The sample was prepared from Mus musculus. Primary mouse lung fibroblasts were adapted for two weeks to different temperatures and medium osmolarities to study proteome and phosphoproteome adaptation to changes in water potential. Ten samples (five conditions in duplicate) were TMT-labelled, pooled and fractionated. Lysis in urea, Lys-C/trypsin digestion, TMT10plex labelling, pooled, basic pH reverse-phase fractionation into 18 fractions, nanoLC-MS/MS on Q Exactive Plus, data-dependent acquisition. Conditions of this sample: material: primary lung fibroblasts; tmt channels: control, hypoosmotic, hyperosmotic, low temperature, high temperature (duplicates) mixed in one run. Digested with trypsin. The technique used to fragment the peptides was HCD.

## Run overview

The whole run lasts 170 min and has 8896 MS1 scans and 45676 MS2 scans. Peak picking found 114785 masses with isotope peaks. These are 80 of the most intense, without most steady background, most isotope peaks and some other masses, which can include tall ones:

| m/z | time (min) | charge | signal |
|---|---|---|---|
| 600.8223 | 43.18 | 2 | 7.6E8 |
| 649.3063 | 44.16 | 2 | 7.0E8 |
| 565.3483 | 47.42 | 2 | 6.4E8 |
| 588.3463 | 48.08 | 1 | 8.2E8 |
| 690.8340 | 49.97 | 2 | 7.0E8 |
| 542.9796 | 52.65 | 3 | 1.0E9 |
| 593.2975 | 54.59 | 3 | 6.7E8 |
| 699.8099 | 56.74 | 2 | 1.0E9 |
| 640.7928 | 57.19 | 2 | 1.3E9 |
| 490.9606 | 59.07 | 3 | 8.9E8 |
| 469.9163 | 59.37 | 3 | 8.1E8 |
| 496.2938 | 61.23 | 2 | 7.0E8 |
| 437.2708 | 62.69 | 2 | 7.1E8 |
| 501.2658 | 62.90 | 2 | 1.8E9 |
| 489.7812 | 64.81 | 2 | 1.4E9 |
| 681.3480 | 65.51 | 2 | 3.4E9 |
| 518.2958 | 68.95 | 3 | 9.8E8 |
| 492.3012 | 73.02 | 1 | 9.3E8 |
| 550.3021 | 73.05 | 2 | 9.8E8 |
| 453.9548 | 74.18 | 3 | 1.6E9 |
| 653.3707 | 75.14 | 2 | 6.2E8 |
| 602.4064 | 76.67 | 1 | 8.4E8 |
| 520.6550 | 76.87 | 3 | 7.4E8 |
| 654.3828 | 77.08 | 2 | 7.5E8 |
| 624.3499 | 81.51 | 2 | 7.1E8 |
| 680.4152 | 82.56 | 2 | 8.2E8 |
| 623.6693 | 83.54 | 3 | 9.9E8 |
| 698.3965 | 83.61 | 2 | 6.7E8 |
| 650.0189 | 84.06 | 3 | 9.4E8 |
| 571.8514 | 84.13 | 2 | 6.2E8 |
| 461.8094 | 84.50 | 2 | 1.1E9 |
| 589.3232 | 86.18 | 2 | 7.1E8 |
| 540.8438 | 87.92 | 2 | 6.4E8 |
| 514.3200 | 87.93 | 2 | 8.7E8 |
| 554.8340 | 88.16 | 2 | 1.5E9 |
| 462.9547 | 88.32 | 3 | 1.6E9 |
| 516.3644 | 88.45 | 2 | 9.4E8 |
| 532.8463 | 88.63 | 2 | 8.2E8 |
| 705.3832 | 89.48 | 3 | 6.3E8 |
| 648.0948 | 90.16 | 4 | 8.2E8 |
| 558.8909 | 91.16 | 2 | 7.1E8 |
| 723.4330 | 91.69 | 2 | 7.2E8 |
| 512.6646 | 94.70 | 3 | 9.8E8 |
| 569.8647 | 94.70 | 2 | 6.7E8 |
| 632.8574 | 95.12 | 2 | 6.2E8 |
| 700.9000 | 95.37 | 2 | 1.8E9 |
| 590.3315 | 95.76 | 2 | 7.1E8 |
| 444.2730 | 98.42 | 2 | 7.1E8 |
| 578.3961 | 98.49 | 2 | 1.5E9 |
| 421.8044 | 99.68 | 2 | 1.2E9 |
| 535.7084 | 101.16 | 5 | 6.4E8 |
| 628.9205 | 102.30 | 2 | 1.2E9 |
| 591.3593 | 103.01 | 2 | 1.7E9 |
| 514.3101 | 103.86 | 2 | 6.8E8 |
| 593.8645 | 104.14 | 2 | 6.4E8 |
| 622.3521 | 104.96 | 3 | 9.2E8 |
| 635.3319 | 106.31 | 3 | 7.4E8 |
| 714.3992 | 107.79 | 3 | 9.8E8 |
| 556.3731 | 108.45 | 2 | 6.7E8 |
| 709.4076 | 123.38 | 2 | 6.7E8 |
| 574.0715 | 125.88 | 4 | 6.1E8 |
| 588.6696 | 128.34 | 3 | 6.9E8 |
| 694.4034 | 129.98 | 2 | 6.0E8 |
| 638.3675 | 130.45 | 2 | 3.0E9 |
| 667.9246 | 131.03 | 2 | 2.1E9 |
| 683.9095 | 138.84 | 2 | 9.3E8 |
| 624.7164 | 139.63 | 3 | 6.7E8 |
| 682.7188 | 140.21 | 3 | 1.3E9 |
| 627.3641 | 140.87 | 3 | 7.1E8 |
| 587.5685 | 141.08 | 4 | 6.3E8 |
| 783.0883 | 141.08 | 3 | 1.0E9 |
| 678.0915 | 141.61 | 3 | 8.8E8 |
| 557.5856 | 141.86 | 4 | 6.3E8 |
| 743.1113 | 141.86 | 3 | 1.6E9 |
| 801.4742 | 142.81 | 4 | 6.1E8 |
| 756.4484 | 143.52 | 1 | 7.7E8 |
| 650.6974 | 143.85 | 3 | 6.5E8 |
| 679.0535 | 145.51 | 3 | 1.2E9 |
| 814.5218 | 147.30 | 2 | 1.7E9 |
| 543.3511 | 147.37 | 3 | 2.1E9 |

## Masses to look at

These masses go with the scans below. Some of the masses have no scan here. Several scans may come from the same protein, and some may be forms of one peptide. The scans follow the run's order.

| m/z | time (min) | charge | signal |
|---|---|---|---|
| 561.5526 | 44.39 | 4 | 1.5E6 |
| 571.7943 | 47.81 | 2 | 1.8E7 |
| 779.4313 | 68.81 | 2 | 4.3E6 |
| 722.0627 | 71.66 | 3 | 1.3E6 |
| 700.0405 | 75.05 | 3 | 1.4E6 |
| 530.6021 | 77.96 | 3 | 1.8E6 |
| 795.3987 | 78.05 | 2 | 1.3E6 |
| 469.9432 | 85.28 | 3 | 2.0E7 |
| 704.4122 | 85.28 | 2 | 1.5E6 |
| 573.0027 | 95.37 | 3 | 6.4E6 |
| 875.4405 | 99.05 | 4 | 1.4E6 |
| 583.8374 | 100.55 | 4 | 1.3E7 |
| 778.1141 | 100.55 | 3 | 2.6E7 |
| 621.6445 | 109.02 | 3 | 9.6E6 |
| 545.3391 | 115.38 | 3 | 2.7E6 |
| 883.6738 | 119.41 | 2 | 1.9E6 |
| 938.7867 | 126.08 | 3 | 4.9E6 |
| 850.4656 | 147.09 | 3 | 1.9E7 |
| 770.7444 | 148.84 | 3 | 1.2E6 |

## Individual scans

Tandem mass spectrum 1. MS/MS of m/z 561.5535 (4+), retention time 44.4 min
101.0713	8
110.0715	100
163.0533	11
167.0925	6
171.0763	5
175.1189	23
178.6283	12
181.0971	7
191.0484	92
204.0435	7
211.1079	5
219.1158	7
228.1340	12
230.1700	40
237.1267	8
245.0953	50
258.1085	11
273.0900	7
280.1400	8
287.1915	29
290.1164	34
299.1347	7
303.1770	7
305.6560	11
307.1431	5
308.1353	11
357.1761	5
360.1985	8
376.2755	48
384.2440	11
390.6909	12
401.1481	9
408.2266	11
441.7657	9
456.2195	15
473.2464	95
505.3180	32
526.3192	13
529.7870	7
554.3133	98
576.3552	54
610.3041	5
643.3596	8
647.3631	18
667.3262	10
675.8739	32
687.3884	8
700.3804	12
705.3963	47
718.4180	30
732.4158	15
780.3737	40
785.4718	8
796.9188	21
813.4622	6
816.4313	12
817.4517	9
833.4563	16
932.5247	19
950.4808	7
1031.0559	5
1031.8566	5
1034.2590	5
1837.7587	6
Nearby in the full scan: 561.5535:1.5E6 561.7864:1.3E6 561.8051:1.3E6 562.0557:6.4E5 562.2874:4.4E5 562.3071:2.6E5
Fragment annotation: {"175.12": "y1+", "303.18": "y2+", "360.20": "y3+", "473.25": "y4+", "237.13": "y4++", "610.30": "y5+", "305.66": "y5++", "667.33": "y6+", "780.37": "y7+", "390.69": "y7++", "950.48": "y9+", "796.92": "y13++", "287.19": "b1+", "384.24": "b2+", "554.31": "b4+", "647.36": "b9++", "675.87": "b10++", "732.42": "b11++", "817.45": "b13++", "456.22": "y4-NH3+", "526.32": "a4+", "171.08": "internal-P[Oxidation]G", "211.11": "internal-PP[Oxidation]", "299.13": "internal-P[Oxidation]GQ", "308.14": "internal-P[Oxidation]GH", "643.36": "internal-P[Oxidation]GK[TMT6plex]D", "700.38": "internal-P[Oxidation]GK[TMT6plex]DG", "813.46": "internal-P[Oxidation]GK[TMT6plex]DGL", "101.07": "Imm-Q", "110.07": "Imm-H", "230.17": "tag ion"}
Match: [TMT6plex]-GPP[Oxidation]GPP[Oxidation]GK[TMT6plex]DGLP[Oxidation]GHP[Oxidation]GQR
ID confidence: 70%

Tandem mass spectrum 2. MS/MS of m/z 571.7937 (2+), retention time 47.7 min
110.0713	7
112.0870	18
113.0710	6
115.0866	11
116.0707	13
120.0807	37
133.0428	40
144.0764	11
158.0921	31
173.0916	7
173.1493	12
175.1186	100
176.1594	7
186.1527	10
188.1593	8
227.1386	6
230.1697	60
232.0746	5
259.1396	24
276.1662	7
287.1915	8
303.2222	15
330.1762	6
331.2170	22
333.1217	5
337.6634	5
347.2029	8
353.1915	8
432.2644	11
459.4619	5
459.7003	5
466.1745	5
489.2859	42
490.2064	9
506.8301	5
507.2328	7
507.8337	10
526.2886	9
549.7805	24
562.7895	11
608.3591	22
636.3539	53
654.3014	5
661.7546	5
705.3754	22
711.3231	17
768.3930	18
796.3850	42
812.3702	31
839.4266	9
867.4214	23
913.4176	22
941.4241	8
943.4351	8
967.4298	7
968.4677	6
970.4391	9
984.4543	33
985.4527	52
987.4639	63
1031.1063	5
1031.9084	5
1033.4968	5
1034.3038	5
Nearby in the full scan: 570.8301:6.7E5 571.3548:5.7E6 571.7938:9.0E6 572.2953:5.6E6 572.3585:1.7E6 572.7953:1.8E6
Fragment annotation: {"175.12": "y1+", "276.17": "y2+", "347.20": "y3+", "507.23": "y4+", "654.30": "y5+", "711.32": "y6+", "812.37": "y7+", "331.22": "b1+", "432.26": "b2+", "489.29": "b3+", "636.35": "b4+", "796.39": "b5+", "867.42": "b6+", "968.47": "b7+", "158.09": "y1-NH3+", "259.14": "y2-NH3+", "330.18": "y3-NH3+", "490.21": "y4-NH3+", "303.22": "a1+", "608.36": "a4+", "768.39": "a5+", "839.43": "a6+", "562.79": "precursor-H2O++", "173.09": "internal-AT", "232.07": "internal-C[Carbamidomethyl]A", "333.12": "internal-C[Carbamidomethyl]AT", "466.17": "internal-TGFC[Carbamidomethyl]", "112.09": "Imm-R-NH3", "120.08": "Imm-F", "133.04": "Imm-C(cam)", "230.17": "tag ion"}
Match: [TMT6plex]-TTGFC[Carbamidomethyl]ATR
ID confidence: 99%

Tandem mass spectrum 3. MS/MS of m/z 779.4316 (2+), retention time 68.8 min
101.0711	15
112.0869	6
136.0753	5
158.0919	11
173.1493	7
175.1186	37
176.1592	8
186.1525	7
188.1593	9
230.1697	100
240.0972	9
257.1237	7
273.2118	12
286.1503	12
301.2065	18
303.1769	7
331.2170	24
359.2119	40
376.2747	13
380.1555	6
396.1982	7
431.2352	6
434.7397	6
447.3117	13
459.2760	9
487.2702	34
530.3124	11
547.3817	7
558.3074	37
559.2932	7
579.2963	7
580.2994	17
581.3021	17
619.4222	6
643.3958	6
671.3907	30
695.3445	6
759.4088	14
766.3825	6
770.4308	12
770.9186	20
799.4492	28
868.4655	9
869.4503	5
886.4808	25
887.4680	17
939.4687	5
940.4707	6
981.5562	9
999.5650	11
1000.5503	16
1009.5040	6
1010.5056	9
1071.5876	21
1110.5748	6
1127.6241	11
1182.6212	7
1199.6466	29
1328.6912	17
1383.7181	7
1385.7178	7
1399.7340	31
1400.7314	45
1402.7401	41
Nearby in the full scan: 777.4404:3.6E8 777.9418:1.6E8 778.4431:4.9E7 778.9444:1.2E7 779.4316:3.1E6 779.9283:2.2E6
Fragment annotation: {"175.12": "y1+", "303.18": "y2+", "431.24": "y3+", "559.29": "y4+", "759.41": "y6+", "887.47": "y7+", "1000.55": "y8+", "1071.59": "y9+", "1199.65": "y10+", "359.21": "b1+", "487.27": "b2+", "558.31": "b3+", "671.39": "b4+", "799.45": "b5+", "886.48": "b6+", "999.57": "b7+", "1127.62": "b8+", "158.09": "y1-NH3+", "286.15": "y2-NH3+", "1182.62": "y10-NH3+", "868.47": "b6-H2O+", "869.45": "b6-NH3+", "981.56": "b7-H2O+", "331.22": "a1+", "459.28": "a2+", "530.31": "a3+", "643.40": "a4+", "770.43": "precursor-H2O++", "770.92": "precursor-NH3++", "257.12": "internal-QQ", "101.07": "Imm-Q", "112.09": "Imm-R-NH3", "230.17": "tag ion"}
Match: [TMT6plex]-EQALQSLQQQR
ID confidence: 99%

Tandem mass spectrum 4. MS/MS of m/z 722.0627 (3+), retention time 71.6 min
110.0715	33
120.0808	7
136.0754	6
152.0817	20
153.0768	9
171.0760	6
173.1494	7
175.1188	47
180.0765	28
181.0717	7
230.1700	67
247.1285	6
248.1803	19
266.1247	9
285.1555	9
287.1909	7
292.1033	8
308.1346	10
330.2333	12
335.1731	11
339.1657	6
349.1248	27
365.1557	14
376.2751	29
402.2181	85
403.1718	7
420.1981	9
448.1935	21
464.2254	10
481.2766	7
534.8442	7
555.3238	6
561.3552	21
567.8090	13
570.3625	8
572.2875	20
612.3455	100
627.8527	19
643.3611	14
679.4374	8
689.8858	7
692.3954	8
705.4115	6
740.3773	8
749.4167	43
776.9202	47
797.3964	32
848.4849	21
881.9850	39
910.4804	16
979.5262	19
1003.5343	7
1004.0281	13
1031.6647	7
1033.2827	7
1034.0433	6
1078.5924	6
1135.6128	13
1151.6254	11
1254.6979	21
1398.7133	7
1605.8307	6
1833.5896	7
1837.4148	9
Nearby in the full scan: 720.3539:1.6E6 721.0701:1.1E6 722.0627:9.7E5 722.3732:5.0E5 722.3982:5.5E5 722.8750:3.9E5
Fragment annotation: {"175.12": "y1+", "555.32": "y5+", "612.35": "y6+", "1254.70": "y10+", "627.85": "y10++", "881.99": "y16++", "287.19": "b1+", "402.22": "b2+", "572.29": "b4+", "740.38": "b6+", "797.40": "b7+", "910.48": "b8+", "776.92": "b12++", "339.17": "internal-P[Oxidation]GPA", "643.36": "internal-P[Oxidation]GK[TMT6plex]D", "230.17": "tag ion"}
Match: [TMT6plex]-GDP[Oxidation]GPAGLP[Oxidation]GK[TMT6plex]DGPP[Oxidation]GLR
ID confidence: 70%

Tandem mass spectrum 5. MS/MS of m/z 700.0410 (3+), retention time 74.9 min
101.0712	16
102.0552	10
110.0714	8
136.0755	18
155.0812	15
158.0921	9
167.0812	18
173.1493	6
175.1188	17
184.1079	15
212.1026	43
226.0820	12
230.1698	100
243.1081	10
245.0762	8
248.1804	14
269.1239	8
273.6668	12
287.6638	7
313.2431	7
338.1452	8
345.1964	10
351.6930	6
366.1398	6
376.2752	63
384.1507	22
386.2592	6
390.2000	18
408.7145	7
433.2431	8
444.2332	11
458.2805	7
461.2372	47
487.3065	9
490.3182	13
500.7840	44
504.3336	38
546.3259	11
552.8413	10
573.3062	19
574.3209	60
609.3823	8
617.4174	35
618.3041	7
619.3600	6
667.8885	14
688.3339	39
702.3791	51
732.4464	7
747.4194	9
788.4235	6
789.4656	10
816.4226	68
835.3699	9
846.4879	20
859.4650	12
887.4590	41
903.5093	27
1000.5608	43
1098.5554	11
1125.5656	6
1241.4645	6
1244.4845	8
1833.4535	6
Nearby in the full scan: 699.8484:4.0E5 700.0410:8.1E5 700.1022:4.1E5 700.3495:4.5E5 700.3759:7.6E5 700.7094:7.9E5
Fragment annotation: {"376.28": "y1+", "504.33": "y2+", "617.42": "y3+", "732.45": "y4+", "789.47": "y5+", "846.49": "y6+", "903.51": "y7+", "1000.56": "y8+", "500.78": "y8++", "390.20": "b1+", "461.24": "b2+", "574.32": "b3+", "702.38": "b4+", "816.42": "b5+", "887.46": "b6+", "1098.56": "b8+", "487.31": "y2-NH3+", "433.24": "a2+", "546.33": "a3+", "788.42": "a5+", "859.47": "a6+", "155.08": "internal-PG", "184.11": "internal-PN-CO", "212.10": "internal-PN", "243.11": "internal-QN", "269.12": "internal-NPG", "384.15": "internal-PGGGD", "101.07": "Imm-Q", "230.17": "tag ion"}
Match: [TMT6plex]-C[Carbamidomethyl]AIQNAPNPGGGDLQK[TMT6plex]
ID confidence: 99%

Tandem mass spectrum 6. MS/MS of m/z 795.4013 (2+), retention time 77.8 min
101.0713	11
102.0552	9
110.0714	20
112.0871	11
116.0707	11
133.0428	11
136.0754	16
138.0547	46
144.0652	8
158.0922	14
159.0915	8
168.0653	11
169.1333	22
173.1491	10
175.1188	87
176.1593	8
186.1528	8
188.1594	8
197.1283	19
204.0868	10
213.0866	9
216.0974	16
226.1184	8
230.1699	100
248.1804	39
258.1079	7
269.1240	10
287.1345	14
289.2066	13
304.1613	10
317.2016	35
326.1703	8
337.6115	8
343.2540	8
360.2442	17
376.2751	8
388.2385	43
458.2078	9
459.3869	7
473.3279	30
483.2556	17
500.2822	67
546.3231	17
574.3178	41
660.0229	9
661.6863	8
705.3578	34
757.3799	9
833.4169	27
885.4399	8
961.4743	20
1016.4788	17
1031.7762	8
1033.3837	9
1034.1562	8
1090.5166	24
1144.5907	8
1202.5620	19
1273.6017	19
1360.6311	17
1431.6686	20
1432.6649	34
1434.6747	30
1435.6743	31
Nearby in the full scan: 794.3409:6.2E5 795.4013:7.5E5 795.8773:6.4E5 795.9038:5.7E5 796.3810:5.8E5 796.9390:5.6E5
Fragment annotation: {"175.12": "y1+", "304.16": "y2+", "500.28": "y4+", "757.38": "y6+", "885.44": "y7+", "1016.48": "y8+", "1202.56": "y9+", "1273.60": "y10+", "317.20": "b1+", "388.24": "b2+", "574.32": "b3+", "705.36": "b4+", "833.42": "b5+", "961.47": "b6+", "1090.52": "b7+", "158.09": "y1-NH3+", "287.13": "y2-NH3+", "483.26": "y4-NH3+", "289.21": "a1+", "360.24": "a2+", "546.32": "a3+", "169.13": "internal-PV-CO", "197.13": "internal-PV", "258.11": "internal-QE", "326.17": "internal-EPV", "101.07": "Imm-Q", "102.06": "Imm-E", "112.09": "Imm-R-NH3", "159.09": "Imm-W", "230.17": "tag ion"}
Match: [TMT6plex]-SAWMQQEPVER
ID confidence: 99%

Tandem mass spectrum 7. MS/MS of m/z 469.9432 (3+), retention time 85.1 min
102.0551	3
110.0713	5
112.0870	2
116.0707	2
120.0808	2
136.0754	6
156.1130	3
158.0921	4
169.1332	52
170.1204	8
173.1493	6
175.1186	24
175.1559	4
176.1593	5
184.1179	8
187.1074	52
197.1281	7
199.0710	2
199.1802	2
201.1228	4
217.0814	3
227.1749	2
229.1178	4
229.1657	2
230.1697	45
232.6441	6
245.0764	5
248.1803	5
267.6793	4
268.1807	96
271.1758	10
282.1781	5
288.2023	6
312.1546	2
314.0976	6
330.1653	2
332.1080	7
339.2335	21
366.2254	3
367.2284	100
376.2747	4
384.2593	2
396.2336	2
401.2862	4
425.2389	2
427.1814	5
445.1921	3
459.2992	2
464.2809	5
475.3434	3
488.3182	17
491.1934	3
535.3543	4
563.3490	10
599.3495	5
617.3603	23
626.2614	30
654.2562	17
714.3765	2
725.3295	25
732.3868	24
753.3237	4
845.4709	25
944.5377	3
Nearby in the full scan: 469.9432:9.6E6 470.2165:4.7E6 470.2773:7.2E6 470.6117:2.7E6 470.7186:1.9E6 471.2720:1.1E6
Fragment annotation: {"175.12": "y1+", "288.20": "y2+", "401.29": "y3+", "488.32": "y4+", "617.36": "y5+", "732.39": "y6+", "845.47": "y7+", "944.54": "y8+", "367.23": "b1+", "184.12": "b1++", "464.28": "b2+", "232.64": "b2++", "563.35": "b3+", "282.18": "b3++", "396.23": "b5++", "158.09": "y1-NH3+", "271.18": "y2-NH3+", "384.26": "y3-NH3+", "599.35": "y5-H2O+", "714.38": "y6-H2O+", "339.23": "a1+", "535.35": "a3+", "169.13": "internal-PV-CO", "197.13": "internal-PV", "199.07": "internal-ES-H2O", "199.18": "internal-LI-CO", "201.12": "internal-SL", "217.08": "internal-ES", "227.17": "internal-LI", "229.12": "internal-LD", "245.08": "internal-DE", "312.15": "internal-ESL-H2O", "314.10": "internal-DES-H2O", "330.17": "internal-ESL", "332.11": "internal-DES", "425.24": "internal-PVLD", "445.19": "internal-LDES", "102.06": "Imm-E", "110.07": "Imm-H", "112.09": "Imm-R-NH3", "230.17": "tag ion"}
Match: [TMT6plex]-HPVLDESLIR
ID confidence: 99%

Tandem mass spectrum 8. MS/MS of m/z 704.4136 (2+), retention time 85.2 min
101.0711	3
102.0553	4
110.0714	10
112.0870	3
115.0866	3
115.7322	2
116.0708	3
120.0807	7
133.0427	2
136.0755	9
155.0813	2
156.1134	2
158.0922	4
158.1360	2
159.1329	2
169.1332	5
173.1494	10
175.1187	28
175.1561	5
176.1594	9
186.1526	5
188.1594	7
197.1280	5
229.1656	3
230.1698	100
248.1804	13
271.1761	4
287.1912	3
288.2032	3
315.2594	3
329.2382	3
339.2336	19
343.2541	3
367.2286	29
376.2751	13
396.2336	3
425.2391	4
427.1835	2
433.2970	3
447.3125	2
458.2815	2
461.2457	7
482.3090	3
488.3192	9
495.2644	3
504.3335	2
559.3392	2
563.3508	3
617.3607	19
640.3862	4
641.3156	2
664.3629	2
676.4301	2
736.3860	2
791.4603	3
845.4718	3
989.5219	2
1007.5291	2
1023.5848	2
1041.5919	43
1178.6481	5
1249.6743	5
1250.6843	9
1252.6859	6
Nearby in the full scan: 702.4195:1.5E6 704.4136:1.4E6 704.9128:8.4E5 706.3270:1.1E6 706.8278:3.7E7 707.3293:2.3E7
The same neutral mass as scan 7, in a different charge state and at about the same time. Shared peaks include that scan's b1+, b3+, b5++, y1+, y2+, y4+, y5+ and y7+.
Fragment annotation: {"175.12": "y1+", "288.20": "y2+", "488.32": "y4+", "617.36": "y5+", "845.47": "y7+", "1041.59": "y9+", "367.23": "b1+", "563.35": "b3+", "676.43": "b4+", "791.46": "b5+", "396.23": "b5++", "1007.53": "b7+", "158.09": "y1-NH3+", "271.18": "y2-NH3+", "1023.58": "y9-H2O+", "989.52": "b7-H2O+", "495.26": "b7-H2O++", "339.23": "a1+", "425.24": "internal-PVLD", "641.32": "internal-PVLDES", "102.06": "Imm-E", "110.07": "Imm-H", "112.09": "Imm-R-NH3", "230.17": "tag ion"}
Match: [TMT6plex]-HPVLDESLIR
ID confidence: 99%

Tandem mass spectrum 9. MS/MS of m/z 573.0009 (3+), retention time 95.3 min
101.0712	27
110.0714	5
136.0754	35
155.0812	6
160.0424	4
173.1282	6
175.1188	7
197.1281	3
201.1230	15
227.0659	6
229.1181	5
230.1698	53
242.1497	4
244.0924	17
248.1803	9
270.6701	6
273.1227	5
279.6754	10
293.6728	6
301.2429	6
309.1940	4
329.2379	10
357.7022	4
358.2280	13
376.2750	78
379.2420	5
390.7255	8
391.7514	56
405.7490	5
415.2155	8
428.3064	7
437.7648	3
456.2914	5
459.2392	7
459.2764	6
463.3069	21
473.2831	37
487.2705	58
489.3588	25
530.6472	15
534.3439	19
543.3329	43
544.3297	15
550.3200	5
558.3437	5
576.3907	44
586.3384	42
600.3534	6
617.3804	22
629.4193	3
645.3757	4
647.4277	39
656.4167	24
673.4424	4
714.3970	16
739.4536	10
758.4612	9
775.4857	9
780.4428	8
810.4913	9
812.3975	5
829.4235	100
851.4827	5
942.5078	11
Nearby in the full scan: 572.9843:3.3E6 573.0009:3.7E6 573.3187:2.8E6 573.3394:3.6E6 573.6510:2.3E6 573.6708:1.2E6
Fragment annotation: {"376.28": "y1+", "489.36": "y2+", "576.39": "y3+", "647.43": "y4+", "775.49": "y5+", "358.23": "b1+", "487.27": "b2+", "586.34": "b3+", "714.40": "b4+", "829.42": "b5+", "942.51": "b6+", "629.42": "y4-H2O+", "758.46": "y5-NH3+", "379.24": "y5-H2O++", "812.40": "b5-NH3+", "459.28": "a2+", "558.34": "a3+", "173.13": "internal-SL-CO", "201.12": "internal-SL", "229.12": "internal-EV", "242.15": "internal-LQ", "244.09": "internal-QD", "101.07": "Imm-Q", "230.17": "tag ion"}
Match: [TMT6plex]-QEVQDLQASLK[TMT6plex]
ID confidence: 99%

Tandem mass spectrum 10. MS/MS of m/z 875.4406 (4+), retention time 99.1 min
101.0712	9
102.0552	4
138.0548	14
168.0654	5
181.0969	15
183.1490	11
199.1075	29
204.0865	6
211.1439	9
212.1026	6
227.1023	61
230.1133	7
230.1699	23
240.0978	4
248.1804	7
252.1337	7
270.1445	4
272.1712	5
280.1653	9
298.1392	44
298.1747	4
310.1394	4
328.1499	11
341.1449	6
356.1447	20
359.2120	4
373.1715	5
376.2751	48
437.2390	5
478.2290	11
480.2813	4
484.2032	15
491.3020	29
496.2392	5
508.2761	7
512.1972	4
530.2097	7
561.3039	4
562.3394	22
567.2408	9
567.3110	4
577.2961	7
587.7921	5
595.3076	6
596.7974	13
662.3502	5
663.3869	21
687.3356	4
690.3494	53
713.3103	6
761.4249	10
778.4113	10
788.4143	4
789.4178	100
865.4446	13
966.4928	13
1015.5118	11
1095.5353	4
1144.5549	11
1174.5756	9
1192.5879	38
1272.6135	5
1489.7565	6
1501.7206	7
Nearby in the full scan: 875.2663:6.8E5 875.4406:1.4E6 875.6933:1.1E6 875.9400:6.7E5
Fragment annotation: {"376.28": "y1+", "491.30": "y2+", "562.34": "y3+", "663.39": "y4+", "778.41": "y5+", "865.44": "y6+", "966.49": "y7+", "1095.54": "y8+", "1192.59": "y9+", "596.80": "y9++", "1489.76": "y12+", "359.21": "b1+", "561.30": "b3+", "690.35": "b4+", "789.42": "b5+", "1015.51": "b7+", "1144.55": "b8+", "1272.61": "b9+", "1501.72": "b11+", "1174.58": "y9-H2O+", "587.79": "y9-H2O++", "662.35": "a4+", "761.42": "a5+", "181.10": "internal-PT-H2O", "183.15": "internal-PL-CO", "199.11": "internal-PT", "211.14": "internal-PL", "212.10": "internal-QT-H2O", "227.10": "internal-PE", "230.11": "internal-QT", "252.13": "internal-APT-H2O", "270.14": "internal-APT", "280.17": "internal-PTV-H2O", "298.14": "internal-PEA", "298.17": "internal-PTV", "310.14": "internal-PET-H2O", "328.15": "internal-PET", "356.14": "internal-PEE", "437.24": "internal-PLPE", "484.20": "internal-PEEQ", "496.24": "internal-PEAPT", "508.28": "internal-PLPEA", "530.21": "internal-PETSD", "595.31": "internal-PEAPTV", "713.31": "internal-PEEQTQ", "101.07": "Imm-Q", "102.06": "Imm-E", "230.17": "tag ion"}
Match: [TMT6plex]-ETTEVPEEQTQPLPEAPTVPETSDTADK[TMT6plex] picked at isotope +1
ID confidence: 99%

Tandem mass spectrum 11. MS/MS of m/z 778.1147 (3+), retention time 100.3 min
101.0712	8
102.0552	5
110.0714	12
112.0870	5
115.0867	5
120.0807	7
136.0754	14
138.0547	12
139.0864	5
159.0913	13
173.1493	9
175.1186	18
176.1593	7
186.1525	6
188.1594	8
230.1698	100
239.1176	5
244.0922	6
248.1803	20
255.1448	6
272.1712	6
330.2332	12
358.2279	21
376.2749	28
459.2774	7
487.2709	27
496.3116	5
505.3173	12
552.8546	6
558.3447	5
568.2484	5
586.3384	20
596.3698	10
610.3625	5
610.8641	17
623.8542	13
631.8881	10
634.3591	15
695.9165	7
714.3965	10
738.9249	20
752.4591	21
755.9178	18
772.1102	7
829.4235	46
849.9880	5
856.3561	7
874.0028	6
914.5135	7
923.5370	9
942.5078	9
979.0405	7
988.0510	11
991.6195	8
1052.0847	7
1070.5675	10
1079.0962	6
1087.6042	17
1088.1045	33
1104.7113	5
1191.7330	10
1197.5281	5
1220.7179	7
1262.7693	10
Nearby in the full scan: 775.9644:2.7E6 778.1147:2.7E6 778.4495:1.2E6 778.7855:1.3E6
Compared with scan 9, this peptide measures about 615.34 Da heavier. Shared peaks include scan 9's b1+, b2+, b3+, b4+, b5+, b6+ and y1+. Shifted by that mass: that scan's y3+ to 1191.73 (y6+ here), y4+ to 1262.77 (y7+ here).
Fragment annotation: {"376.27": "y1+", "505.32": "y2+", "634.36": "y3+", "991.62": "y4+", "496.31": "y4++", "552.85": "y5++", "1191.73": "y6+", "596.37": "y6++", "1262.77": "y7+", "631.89": "y7++", "695.92": "y8++", "752.46": "y9++", "874.00": "y11++", "923.54": "y12++", "988.05": "y13++", "358.23": "b1+", "487.27": "b2+", "586.34": "b3+", "714.40": "b4+", "829.42": "b5+", "942.51": "b6+", "1070.57": "b7+", "849.99": "b11++", "914.51": "b12++", "979.04": "b13++", "330.23": "a1+", "459.28": "a2+", "558.34": "a3+", "772.11": "precursor-H2O+++", "244.09": "internal-QD", "101.07": "Imm-Q", "102.06": "Imm-E", "230.17": "tag ion"}
Match: [TMT6plex]-QEVQDLQASLK[TMT6plex]EEK[TMT6plex]
ID confidence: 99%

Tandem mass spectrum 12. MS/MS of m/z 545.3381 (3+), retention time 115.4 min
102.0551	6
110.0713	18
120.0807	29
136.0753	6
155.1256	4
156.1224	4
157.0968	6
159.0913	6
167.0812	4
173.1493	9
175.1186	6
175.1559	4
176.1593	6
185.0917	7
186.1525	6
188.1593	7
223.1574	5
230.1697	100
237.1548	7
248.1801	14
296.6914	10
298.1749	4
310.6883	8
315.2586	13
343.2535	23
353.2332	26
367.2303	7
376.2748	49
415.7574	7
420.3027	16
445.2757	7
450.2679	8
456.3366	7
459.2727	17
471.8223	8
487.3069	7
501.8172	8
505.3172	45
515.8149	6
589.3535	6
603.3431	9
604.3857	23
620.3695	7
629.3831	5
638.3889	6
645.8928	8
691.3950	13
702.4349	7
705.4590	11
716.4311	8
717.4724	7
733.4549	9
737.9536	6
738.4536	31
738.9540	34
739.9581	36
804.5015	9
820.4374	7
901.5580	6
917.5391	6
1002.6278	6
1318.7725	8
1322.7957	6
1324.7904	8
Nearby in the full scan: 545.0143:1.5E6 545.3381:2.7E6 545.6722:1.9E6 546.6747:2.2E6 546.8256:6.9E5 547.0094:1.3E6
Fragment annotation: {"376.27": "y1+", "505.32": "y2+", "604.39": "y3+", "717.47": "y4+", "804.50": "y5+", "901.56": "y6+", "237.15": "b2++", "620.37": "b3+", "310.69": "b3++", "733.45": "b4+", "367.23": "b4++", "415.76": "b5++", "917.54": "b6+", "459.27": "b6++", "515.81": "b7++", "487.31": "y2-H2O+", "603.34": "b3-NH3+", "716.43": "b4-NH3+", "450.27": "b6-H2O++", "705.46": "a4+", "298.17": "internal-IPS", "102.06": "Imm-E", "120.08": "Imm-F", "230.17": "tag ion"}
Match: [TMT6plex]-RSFIPSLVEK[TMT6plex]
ID confidence: 99%

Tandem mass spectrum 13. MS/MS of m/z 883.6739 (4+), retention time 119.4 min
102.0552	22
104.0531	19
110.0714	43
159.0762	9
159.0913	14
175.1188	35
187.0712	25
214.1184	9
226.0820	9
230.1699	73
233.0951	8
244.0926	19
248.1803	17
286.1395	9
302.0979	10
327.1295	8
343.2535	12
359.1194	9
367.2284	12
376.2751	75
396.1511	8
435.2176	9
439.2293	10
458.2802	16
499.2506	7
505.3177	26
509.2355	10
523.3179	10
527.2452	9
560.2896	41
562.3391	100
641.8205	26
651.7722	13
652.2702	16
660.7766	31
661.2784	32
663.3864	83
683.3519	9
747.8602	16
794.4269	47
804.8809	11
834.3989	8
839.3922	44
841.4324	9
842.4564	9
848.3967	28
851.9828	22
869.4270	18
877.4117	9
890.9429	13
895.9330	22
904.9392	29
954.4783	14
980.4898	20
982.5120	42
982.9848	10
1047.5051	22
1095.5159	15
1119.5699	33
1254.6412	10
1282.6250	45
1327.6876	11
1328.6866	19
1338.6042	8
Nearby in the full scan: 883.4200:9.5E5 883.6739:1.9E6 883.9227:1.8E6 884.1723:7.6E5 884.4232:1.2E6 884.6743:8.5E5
Fragment annotation: {"376.28": "y1+", "505.32": "y2+", "562.34": "y3+", "663.39": "y4+", "794.43": "y5+", "980.49": "y7+", "1095.52": "y8+", "1338.60": "y10+", "367.23": "b1+", "523.32": "b3+", "683.35": "b4+", "869.43": "b5+", "435.22": "b5++", "982.51": "b6+", "1119.57": "b7+", "560.29": "b7++", "1282.63": "b8+", "641.82": "b8++", "747.86": "b10++", "804.88": "b12++", "848.40": "b13++", "904.94": "b14++", "954.48": "b15++", "982.98": "b16++", "1047.51": "b17++", "839.39": "b13-H2O++", "895.93": "b14-H2O++", "841.43": "a5+", "1254.64": "a8+", "159.08": "internal-TG", "187.07": "internal-GE", "214.12": "internal-VN", "226.08": "internal-NE-H2O", "233.10": "internal-MT", "244.09": "internal-NE", "286.14": "internal-VGE", "302.10": "internal-EDG", "327.13": "internal-PDGG", "359.12": "internal-NED", "527.25": "internal-PDGGSL", "102.06": "Imm-E", "104.05": "Imm-M", "110.07": "Imm-H", "159.09": "Imm-W", "230.17": "tag ion"}
Match: [TMT6plex]-HGVC[Carbamidomethyl]WIHYPDGGSLVGEVNEDGEMTGEK[TMT6plex] picked at isotope +1
ID confidence: 99%

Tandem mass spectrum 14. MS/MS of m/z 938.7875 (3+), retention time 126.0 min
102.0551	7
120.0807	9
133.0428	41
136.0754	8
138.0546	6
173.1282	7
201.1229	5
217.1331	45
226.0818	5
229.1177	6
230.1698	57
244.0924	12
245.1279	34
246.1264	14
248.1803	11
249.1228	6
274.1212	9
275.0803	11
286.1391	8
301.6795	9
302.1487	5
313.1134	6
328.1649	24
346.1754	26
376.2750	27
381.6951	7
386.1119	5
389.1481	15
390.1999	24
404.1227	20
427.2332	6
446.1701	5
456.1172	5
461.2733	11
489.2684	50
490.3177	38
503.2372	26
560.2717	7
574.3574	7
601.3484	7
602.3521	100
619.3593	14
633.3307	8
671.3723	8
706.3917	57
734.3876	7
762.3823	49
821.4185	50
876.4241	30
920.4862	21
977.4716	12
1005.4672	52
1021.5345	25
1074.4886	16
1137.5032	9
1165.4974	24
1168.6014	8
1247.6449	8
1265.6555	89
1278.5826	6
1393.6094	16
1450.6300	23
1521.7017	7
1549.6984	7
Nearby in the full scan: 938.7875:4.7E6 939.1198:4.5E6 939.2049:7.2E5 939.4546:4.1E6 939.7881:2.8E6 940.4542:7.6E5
Fragment annotation: {"376.28": "y1+", "490.32": "y2+", "619.36": "y3+", "706.39": "y4+", "821.42": "y5+", "920.49": "y6+", "1021.53": "y7+", "1168.60": "y8+", "1265.66": "y9+", "633.33": "y9++", "390.20": "b1+", "489.27": "b2+", "602.35": "b3+", "762.38": "b4+", "876.42": "b5+", "1005.47": "b6+", "1165.50": "b7+", "1278.58": "b8+", "1393.61": "b9+", "1450.63": "b10+", "1549.70": "b11+", "601.35": "y3-H2O+", "1247.64": "y9-H2O+", "461.27": "a2+", "574.36": "a3+", "734.39": "a4+", "977.47": "a6+", "1137.50": "a7+", "1521.70": "a11+", "173.13": "internal-TV-CO", "201.12": "internal-TV", "217.13": "internal-PF-CO", "226.08": "internal-NE-H2O", "229.12": "internal-LD", "244.09": "internal-NE", "245.13": "internal-PF", "246.13": "internal-IC[Carbamidomethyl]-CO", "249.12": "internal-FT", "274.12": "internal-IC[Carbamidomethyl]", "275.08": "internal-C[Carbamidomethyl]N", "286.14": "internal-LDG", "328.16": "internal-PFT-H2O", "346.18": "internal-PFT", "386.11": "internal-C[Carbamidomethyl]NE-H2O", "389.15": "internal-C[Carbamidomethyl]LD", "404.12": "internal-C[Carbamidomethyl]NE", "446.17": "internal-C[Carbamidomethyl]LDG", "560.27": "internal-PFTVD", "102.06": "Imm-E", "120.08": "Imm-F", "133.04": "Imm-C(cam)", "230.17": "tag ion"}
Match: [TMT6plex]-C[Carbamidomethyl]VIC[Carbamidomethyl]NEC[Carbamidomethyl]LDGVPFTVDSENK[TMT6plex]
ID confidence: 99%

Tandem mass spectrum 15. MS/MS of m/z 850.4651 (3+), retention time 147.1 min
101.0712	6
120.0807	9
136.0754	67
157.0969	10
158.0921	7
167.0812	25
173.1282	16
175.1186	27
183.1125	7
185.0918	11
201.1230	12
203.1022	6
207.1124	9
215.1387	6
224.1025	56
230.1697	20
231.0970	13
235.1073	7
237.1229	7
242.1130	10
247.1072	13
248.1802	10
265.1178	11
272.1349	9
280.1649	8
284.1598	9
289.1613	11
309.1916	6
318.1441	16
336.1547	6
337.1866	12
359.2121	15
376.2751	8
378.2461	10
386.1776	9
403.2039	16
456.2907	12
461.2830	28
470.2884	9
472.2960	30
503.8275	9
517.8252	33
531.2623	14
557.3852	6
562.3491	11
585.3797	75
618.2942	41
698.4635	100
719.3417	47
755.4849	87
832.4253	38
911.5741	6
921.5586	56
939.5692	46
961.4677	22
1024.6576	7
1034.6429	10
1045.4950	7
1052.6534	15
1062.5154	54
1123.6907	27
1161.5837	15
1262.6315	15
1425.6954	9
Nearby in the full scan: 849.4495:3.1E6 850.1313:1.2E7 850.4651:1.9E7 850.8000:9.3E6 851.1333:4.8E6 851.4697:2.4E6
Fragment annotation: {"175.12": "y1+", "289.16": "y2+", "403.20": "y3+", "531.26": "y4+", "618.29": "y5+", "719.34": "y6+", "832.43": "y7+", "961.47": "y8+", "1062.52": "y9+", "1161.58": "y10+", "1262.63": "y11+", "1425.70": "y12+", "359.21": "b1+", "472.30": "b2+", "585.38": "b3+", "698.46": "b4+", "755.48": "b5+", "939.57": "b7+", "1052.65": "b8+", "1123.69": "b9+", "158.09": "y1-NH3+", "272.13": "y2-NH3+", "386.18": "y3-NH3+", "1045.50": "y9-NH3+", "921.56": "b7-H2O+", "1034.64": "b8-H2O+", "557.39": "a3+", "911.57": "a7+", "1024.66": "a8+", "157.10": "internal-PS-CO", "167.08": "internal-PS-H2O", "173.13": "internal-SI-CO", "183.11": "internal-SI-H2O", "185.09": "internal-PS", "201.12": "internal-SI", "203.10": "internal-TE-CO", "207.11": "internal-AY-CO", "215.14": "internal-LT", "224.10": "internal-GPS-H2O", "231.10": "internal-TE", "235.11": "internal-AY", "237.12": "internal-YT-CO", "242.11": "internal-GPS", "247.11": "internal-YT-H2O", "265.12": "internal-YT", "318.14": "internal-AYT-H2O", "336.15": "internal-AYT", "101.07": "Imm-Q", "136.08": "Imm-Y", "230.17": "tag ion"}
Match: [TMT6plex]-ELLLGPSIAYTVTELTSQNNR picked at isotope +1
ID confidence: 99%

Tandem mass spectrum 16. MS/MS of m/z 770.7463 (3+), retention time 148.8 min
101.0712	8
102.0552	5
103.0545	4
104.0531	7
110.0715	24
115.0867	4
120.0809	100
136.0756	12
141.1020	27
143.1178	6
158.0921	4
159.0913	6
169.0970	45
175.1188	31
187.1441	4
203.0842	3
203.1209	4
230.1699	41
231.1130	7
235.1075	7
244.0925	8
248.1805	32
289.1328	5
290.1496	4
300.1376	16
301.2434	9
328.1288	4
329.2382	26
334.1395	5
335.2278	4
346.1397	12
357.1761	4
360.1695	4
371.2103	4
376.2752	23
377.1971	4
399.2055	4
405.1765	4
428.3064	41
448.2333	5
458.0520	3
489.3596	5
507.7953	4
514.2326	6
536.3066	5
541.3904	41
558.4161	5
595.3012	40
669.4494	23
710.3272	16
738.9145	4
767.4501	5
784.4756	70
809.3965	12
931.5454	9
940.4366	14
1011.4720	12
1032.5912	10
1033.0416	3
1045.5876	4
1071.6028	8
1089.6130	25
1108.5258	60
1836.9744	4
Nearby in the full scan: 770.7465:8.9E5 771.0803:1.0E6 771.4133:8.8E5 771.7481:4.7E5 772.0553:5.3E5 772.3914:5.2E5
Fragment annotation: {"175.12": "y1+", "377.20": "y3+", "448.23": "y4+", "595.30": "y5+", "710.33": "y6+", "809.40": "y7+", "940.44": "y8+", "1011.47": "y9+", "1108.53": "y10+", "329.24": "b1+", "428.31": "b2+", "541.39": "b3+", "669.45": "b4+", "784.48": "b5+", "931.55": "b6+", "1032.59": "b7+", "1089.61": "b8+", "158.09": "y1-NH3+", "289.13": "y2-NH3+", "360.17": "y3-NH3+", "767.45": "b5-NH3+", "1071.60": "b8-H2O+", "301.24": "a1+", "141.10": "internal-PA-CO", "169.10": "internal-PA", "203.08": "internal-AM", "244.09": "internal-QD", "290.15": "internal-FAA", "300.14": "internal-PAM", "334.14": "internal-DFA", "346.14": "internal-MVD", "357.18": "internal-LQD", "399.21": "internal-PAMV", "405.18": "internal-DFAA", "514.23": "internal-PAMVD", "101.07": "Imm-Q", "104.05": "Imm-M", "120.08": "Imm-F", "230.17": "tag ion"}
Match: [TMT6plex]-VVLQDFTGIPAMVDFAAMR
ID confidence: 99%

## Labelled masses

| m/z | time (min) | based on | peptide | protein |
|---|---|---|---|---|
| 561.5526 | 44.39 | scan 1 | [TMT6plex]-GPP[Oxidation]GPP[Oxidation]GK[TMT6plex]DGLP[Oxidation]GHP[Oxidation]GQR (uncertain) | Col5a1, if the peptide is right |
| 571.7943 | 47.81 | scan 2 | [TMT6plex]-TTGFC[Carbamidomethyl]ATR | Col5a1 |
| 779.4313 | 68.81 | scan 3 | [TMT6plex]-EQALQSLQQQR | Eea1 |
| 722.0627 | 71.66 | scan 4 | [TMT6plex]-GDP[Oxidation]GPAGLP[Oxidation]GK[TMT6plex]DGPP[Oxidation]GLR (uncertain) | Col5a1, if the peptide is right |
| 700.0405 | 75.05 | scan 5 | [TMT6plex]-C[Carbamidomethyl]AIQNAPNPGGGDLQK[TMT6plex] | Ireb2 |
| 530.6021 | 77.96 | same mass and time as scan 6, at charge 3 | [TMT6plex]-SAWMQQEPVER | Bop1 |
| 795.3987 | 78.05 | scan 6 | [TMT6plex]-SAWMQQEPVER | Bop1 |
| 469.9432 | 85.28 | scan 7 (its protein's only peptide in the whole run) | [TMT6plex]-HPVLDESLIR | Sun1 (rests on one peptide) |
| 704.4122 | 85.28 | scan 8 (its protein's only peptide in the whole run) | [TMT6plex]-HPVLDESLIR | Sun1 (rests on one peptide) |
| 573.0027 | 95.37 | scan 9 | [TMT6plex]-QEVQDLQASLK[TMT6plex] | Eea1 |
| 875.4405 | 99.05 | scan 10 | [TMT6plex]-ETTEVPEEQTQPLPEAPTVPETSDTADK[TMT6plex] picked at isotope +1 | Col5a1 |
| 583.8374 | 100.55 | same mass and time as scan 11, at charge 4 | [TMT6plex]-QEVQDLQASLK[TMT6plex]EEK[TMT6plex] | Eea1 |
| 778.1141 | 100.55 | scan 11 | [TMT6plex]-QEVQDLQASLK[TMT6plex]EEK[TMT6plex] | Eea1 |
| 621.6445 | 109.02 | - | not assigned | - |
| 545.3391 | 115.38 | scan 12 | [TMT6plex]-RSFIPSLVEK[TMT6plex] | Bop1 |
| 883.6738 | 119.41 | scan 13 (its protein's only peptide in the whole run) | [TMT6plex]-HGVC[Carbamidomethyl]WIHYPDGGSLVGEVNEDGEMTGEK[TMT6plex] picked at isotope +1 | Setd7 (rests on one peptide) |
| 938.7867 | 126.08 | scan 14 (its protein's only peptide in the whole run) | [TMT6plex]-C[Carbamidomethyl]VIC[Carbamidomethyl]NEC[Carbamidomethyl]LDGVPFTVDSENK[TMT6plex] | Limd1 (rests on one peptide) |
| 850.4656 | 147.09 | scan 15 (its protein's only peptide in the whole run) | [TMT6plex]-ELLLGPSIAYTVTELTSQNNR picked at isotope +1 | Cog3 (rests on one peptide) |
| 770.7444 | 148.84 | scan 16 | [TMT6plex]-VVLQDFTGIPAMVDFAAMR | Ireb2 |

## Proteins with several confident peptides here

- Scans 2 and 10: 2 peptides of Collagen alpha-1(V) chain (Col5a1, O88207). These scans cover residues 58-65 and 300-327 of its 1838 residues. Scans 1 and 4 may belong here too.
- Scans 3, 9 and 11: 3 peptides of Early endosome antigen 1 (Eea1, Q8BL66). These scans cover residues 90-103 and 747-757 of its 1411 residues.
- Scans 5 and 16: 2 peptides of Iron-responsive element-binding protein 2 (Ireb2, Q811J3). These scans cover residues 86-104 and 138-153 of its 963 residues.
- Scans 6 and 12: 2 peptides of Ribosome biogenesis protein BOP1 (Bop1, P97452). These scans cover residues 230-239 and 314-324 of its 732 residues.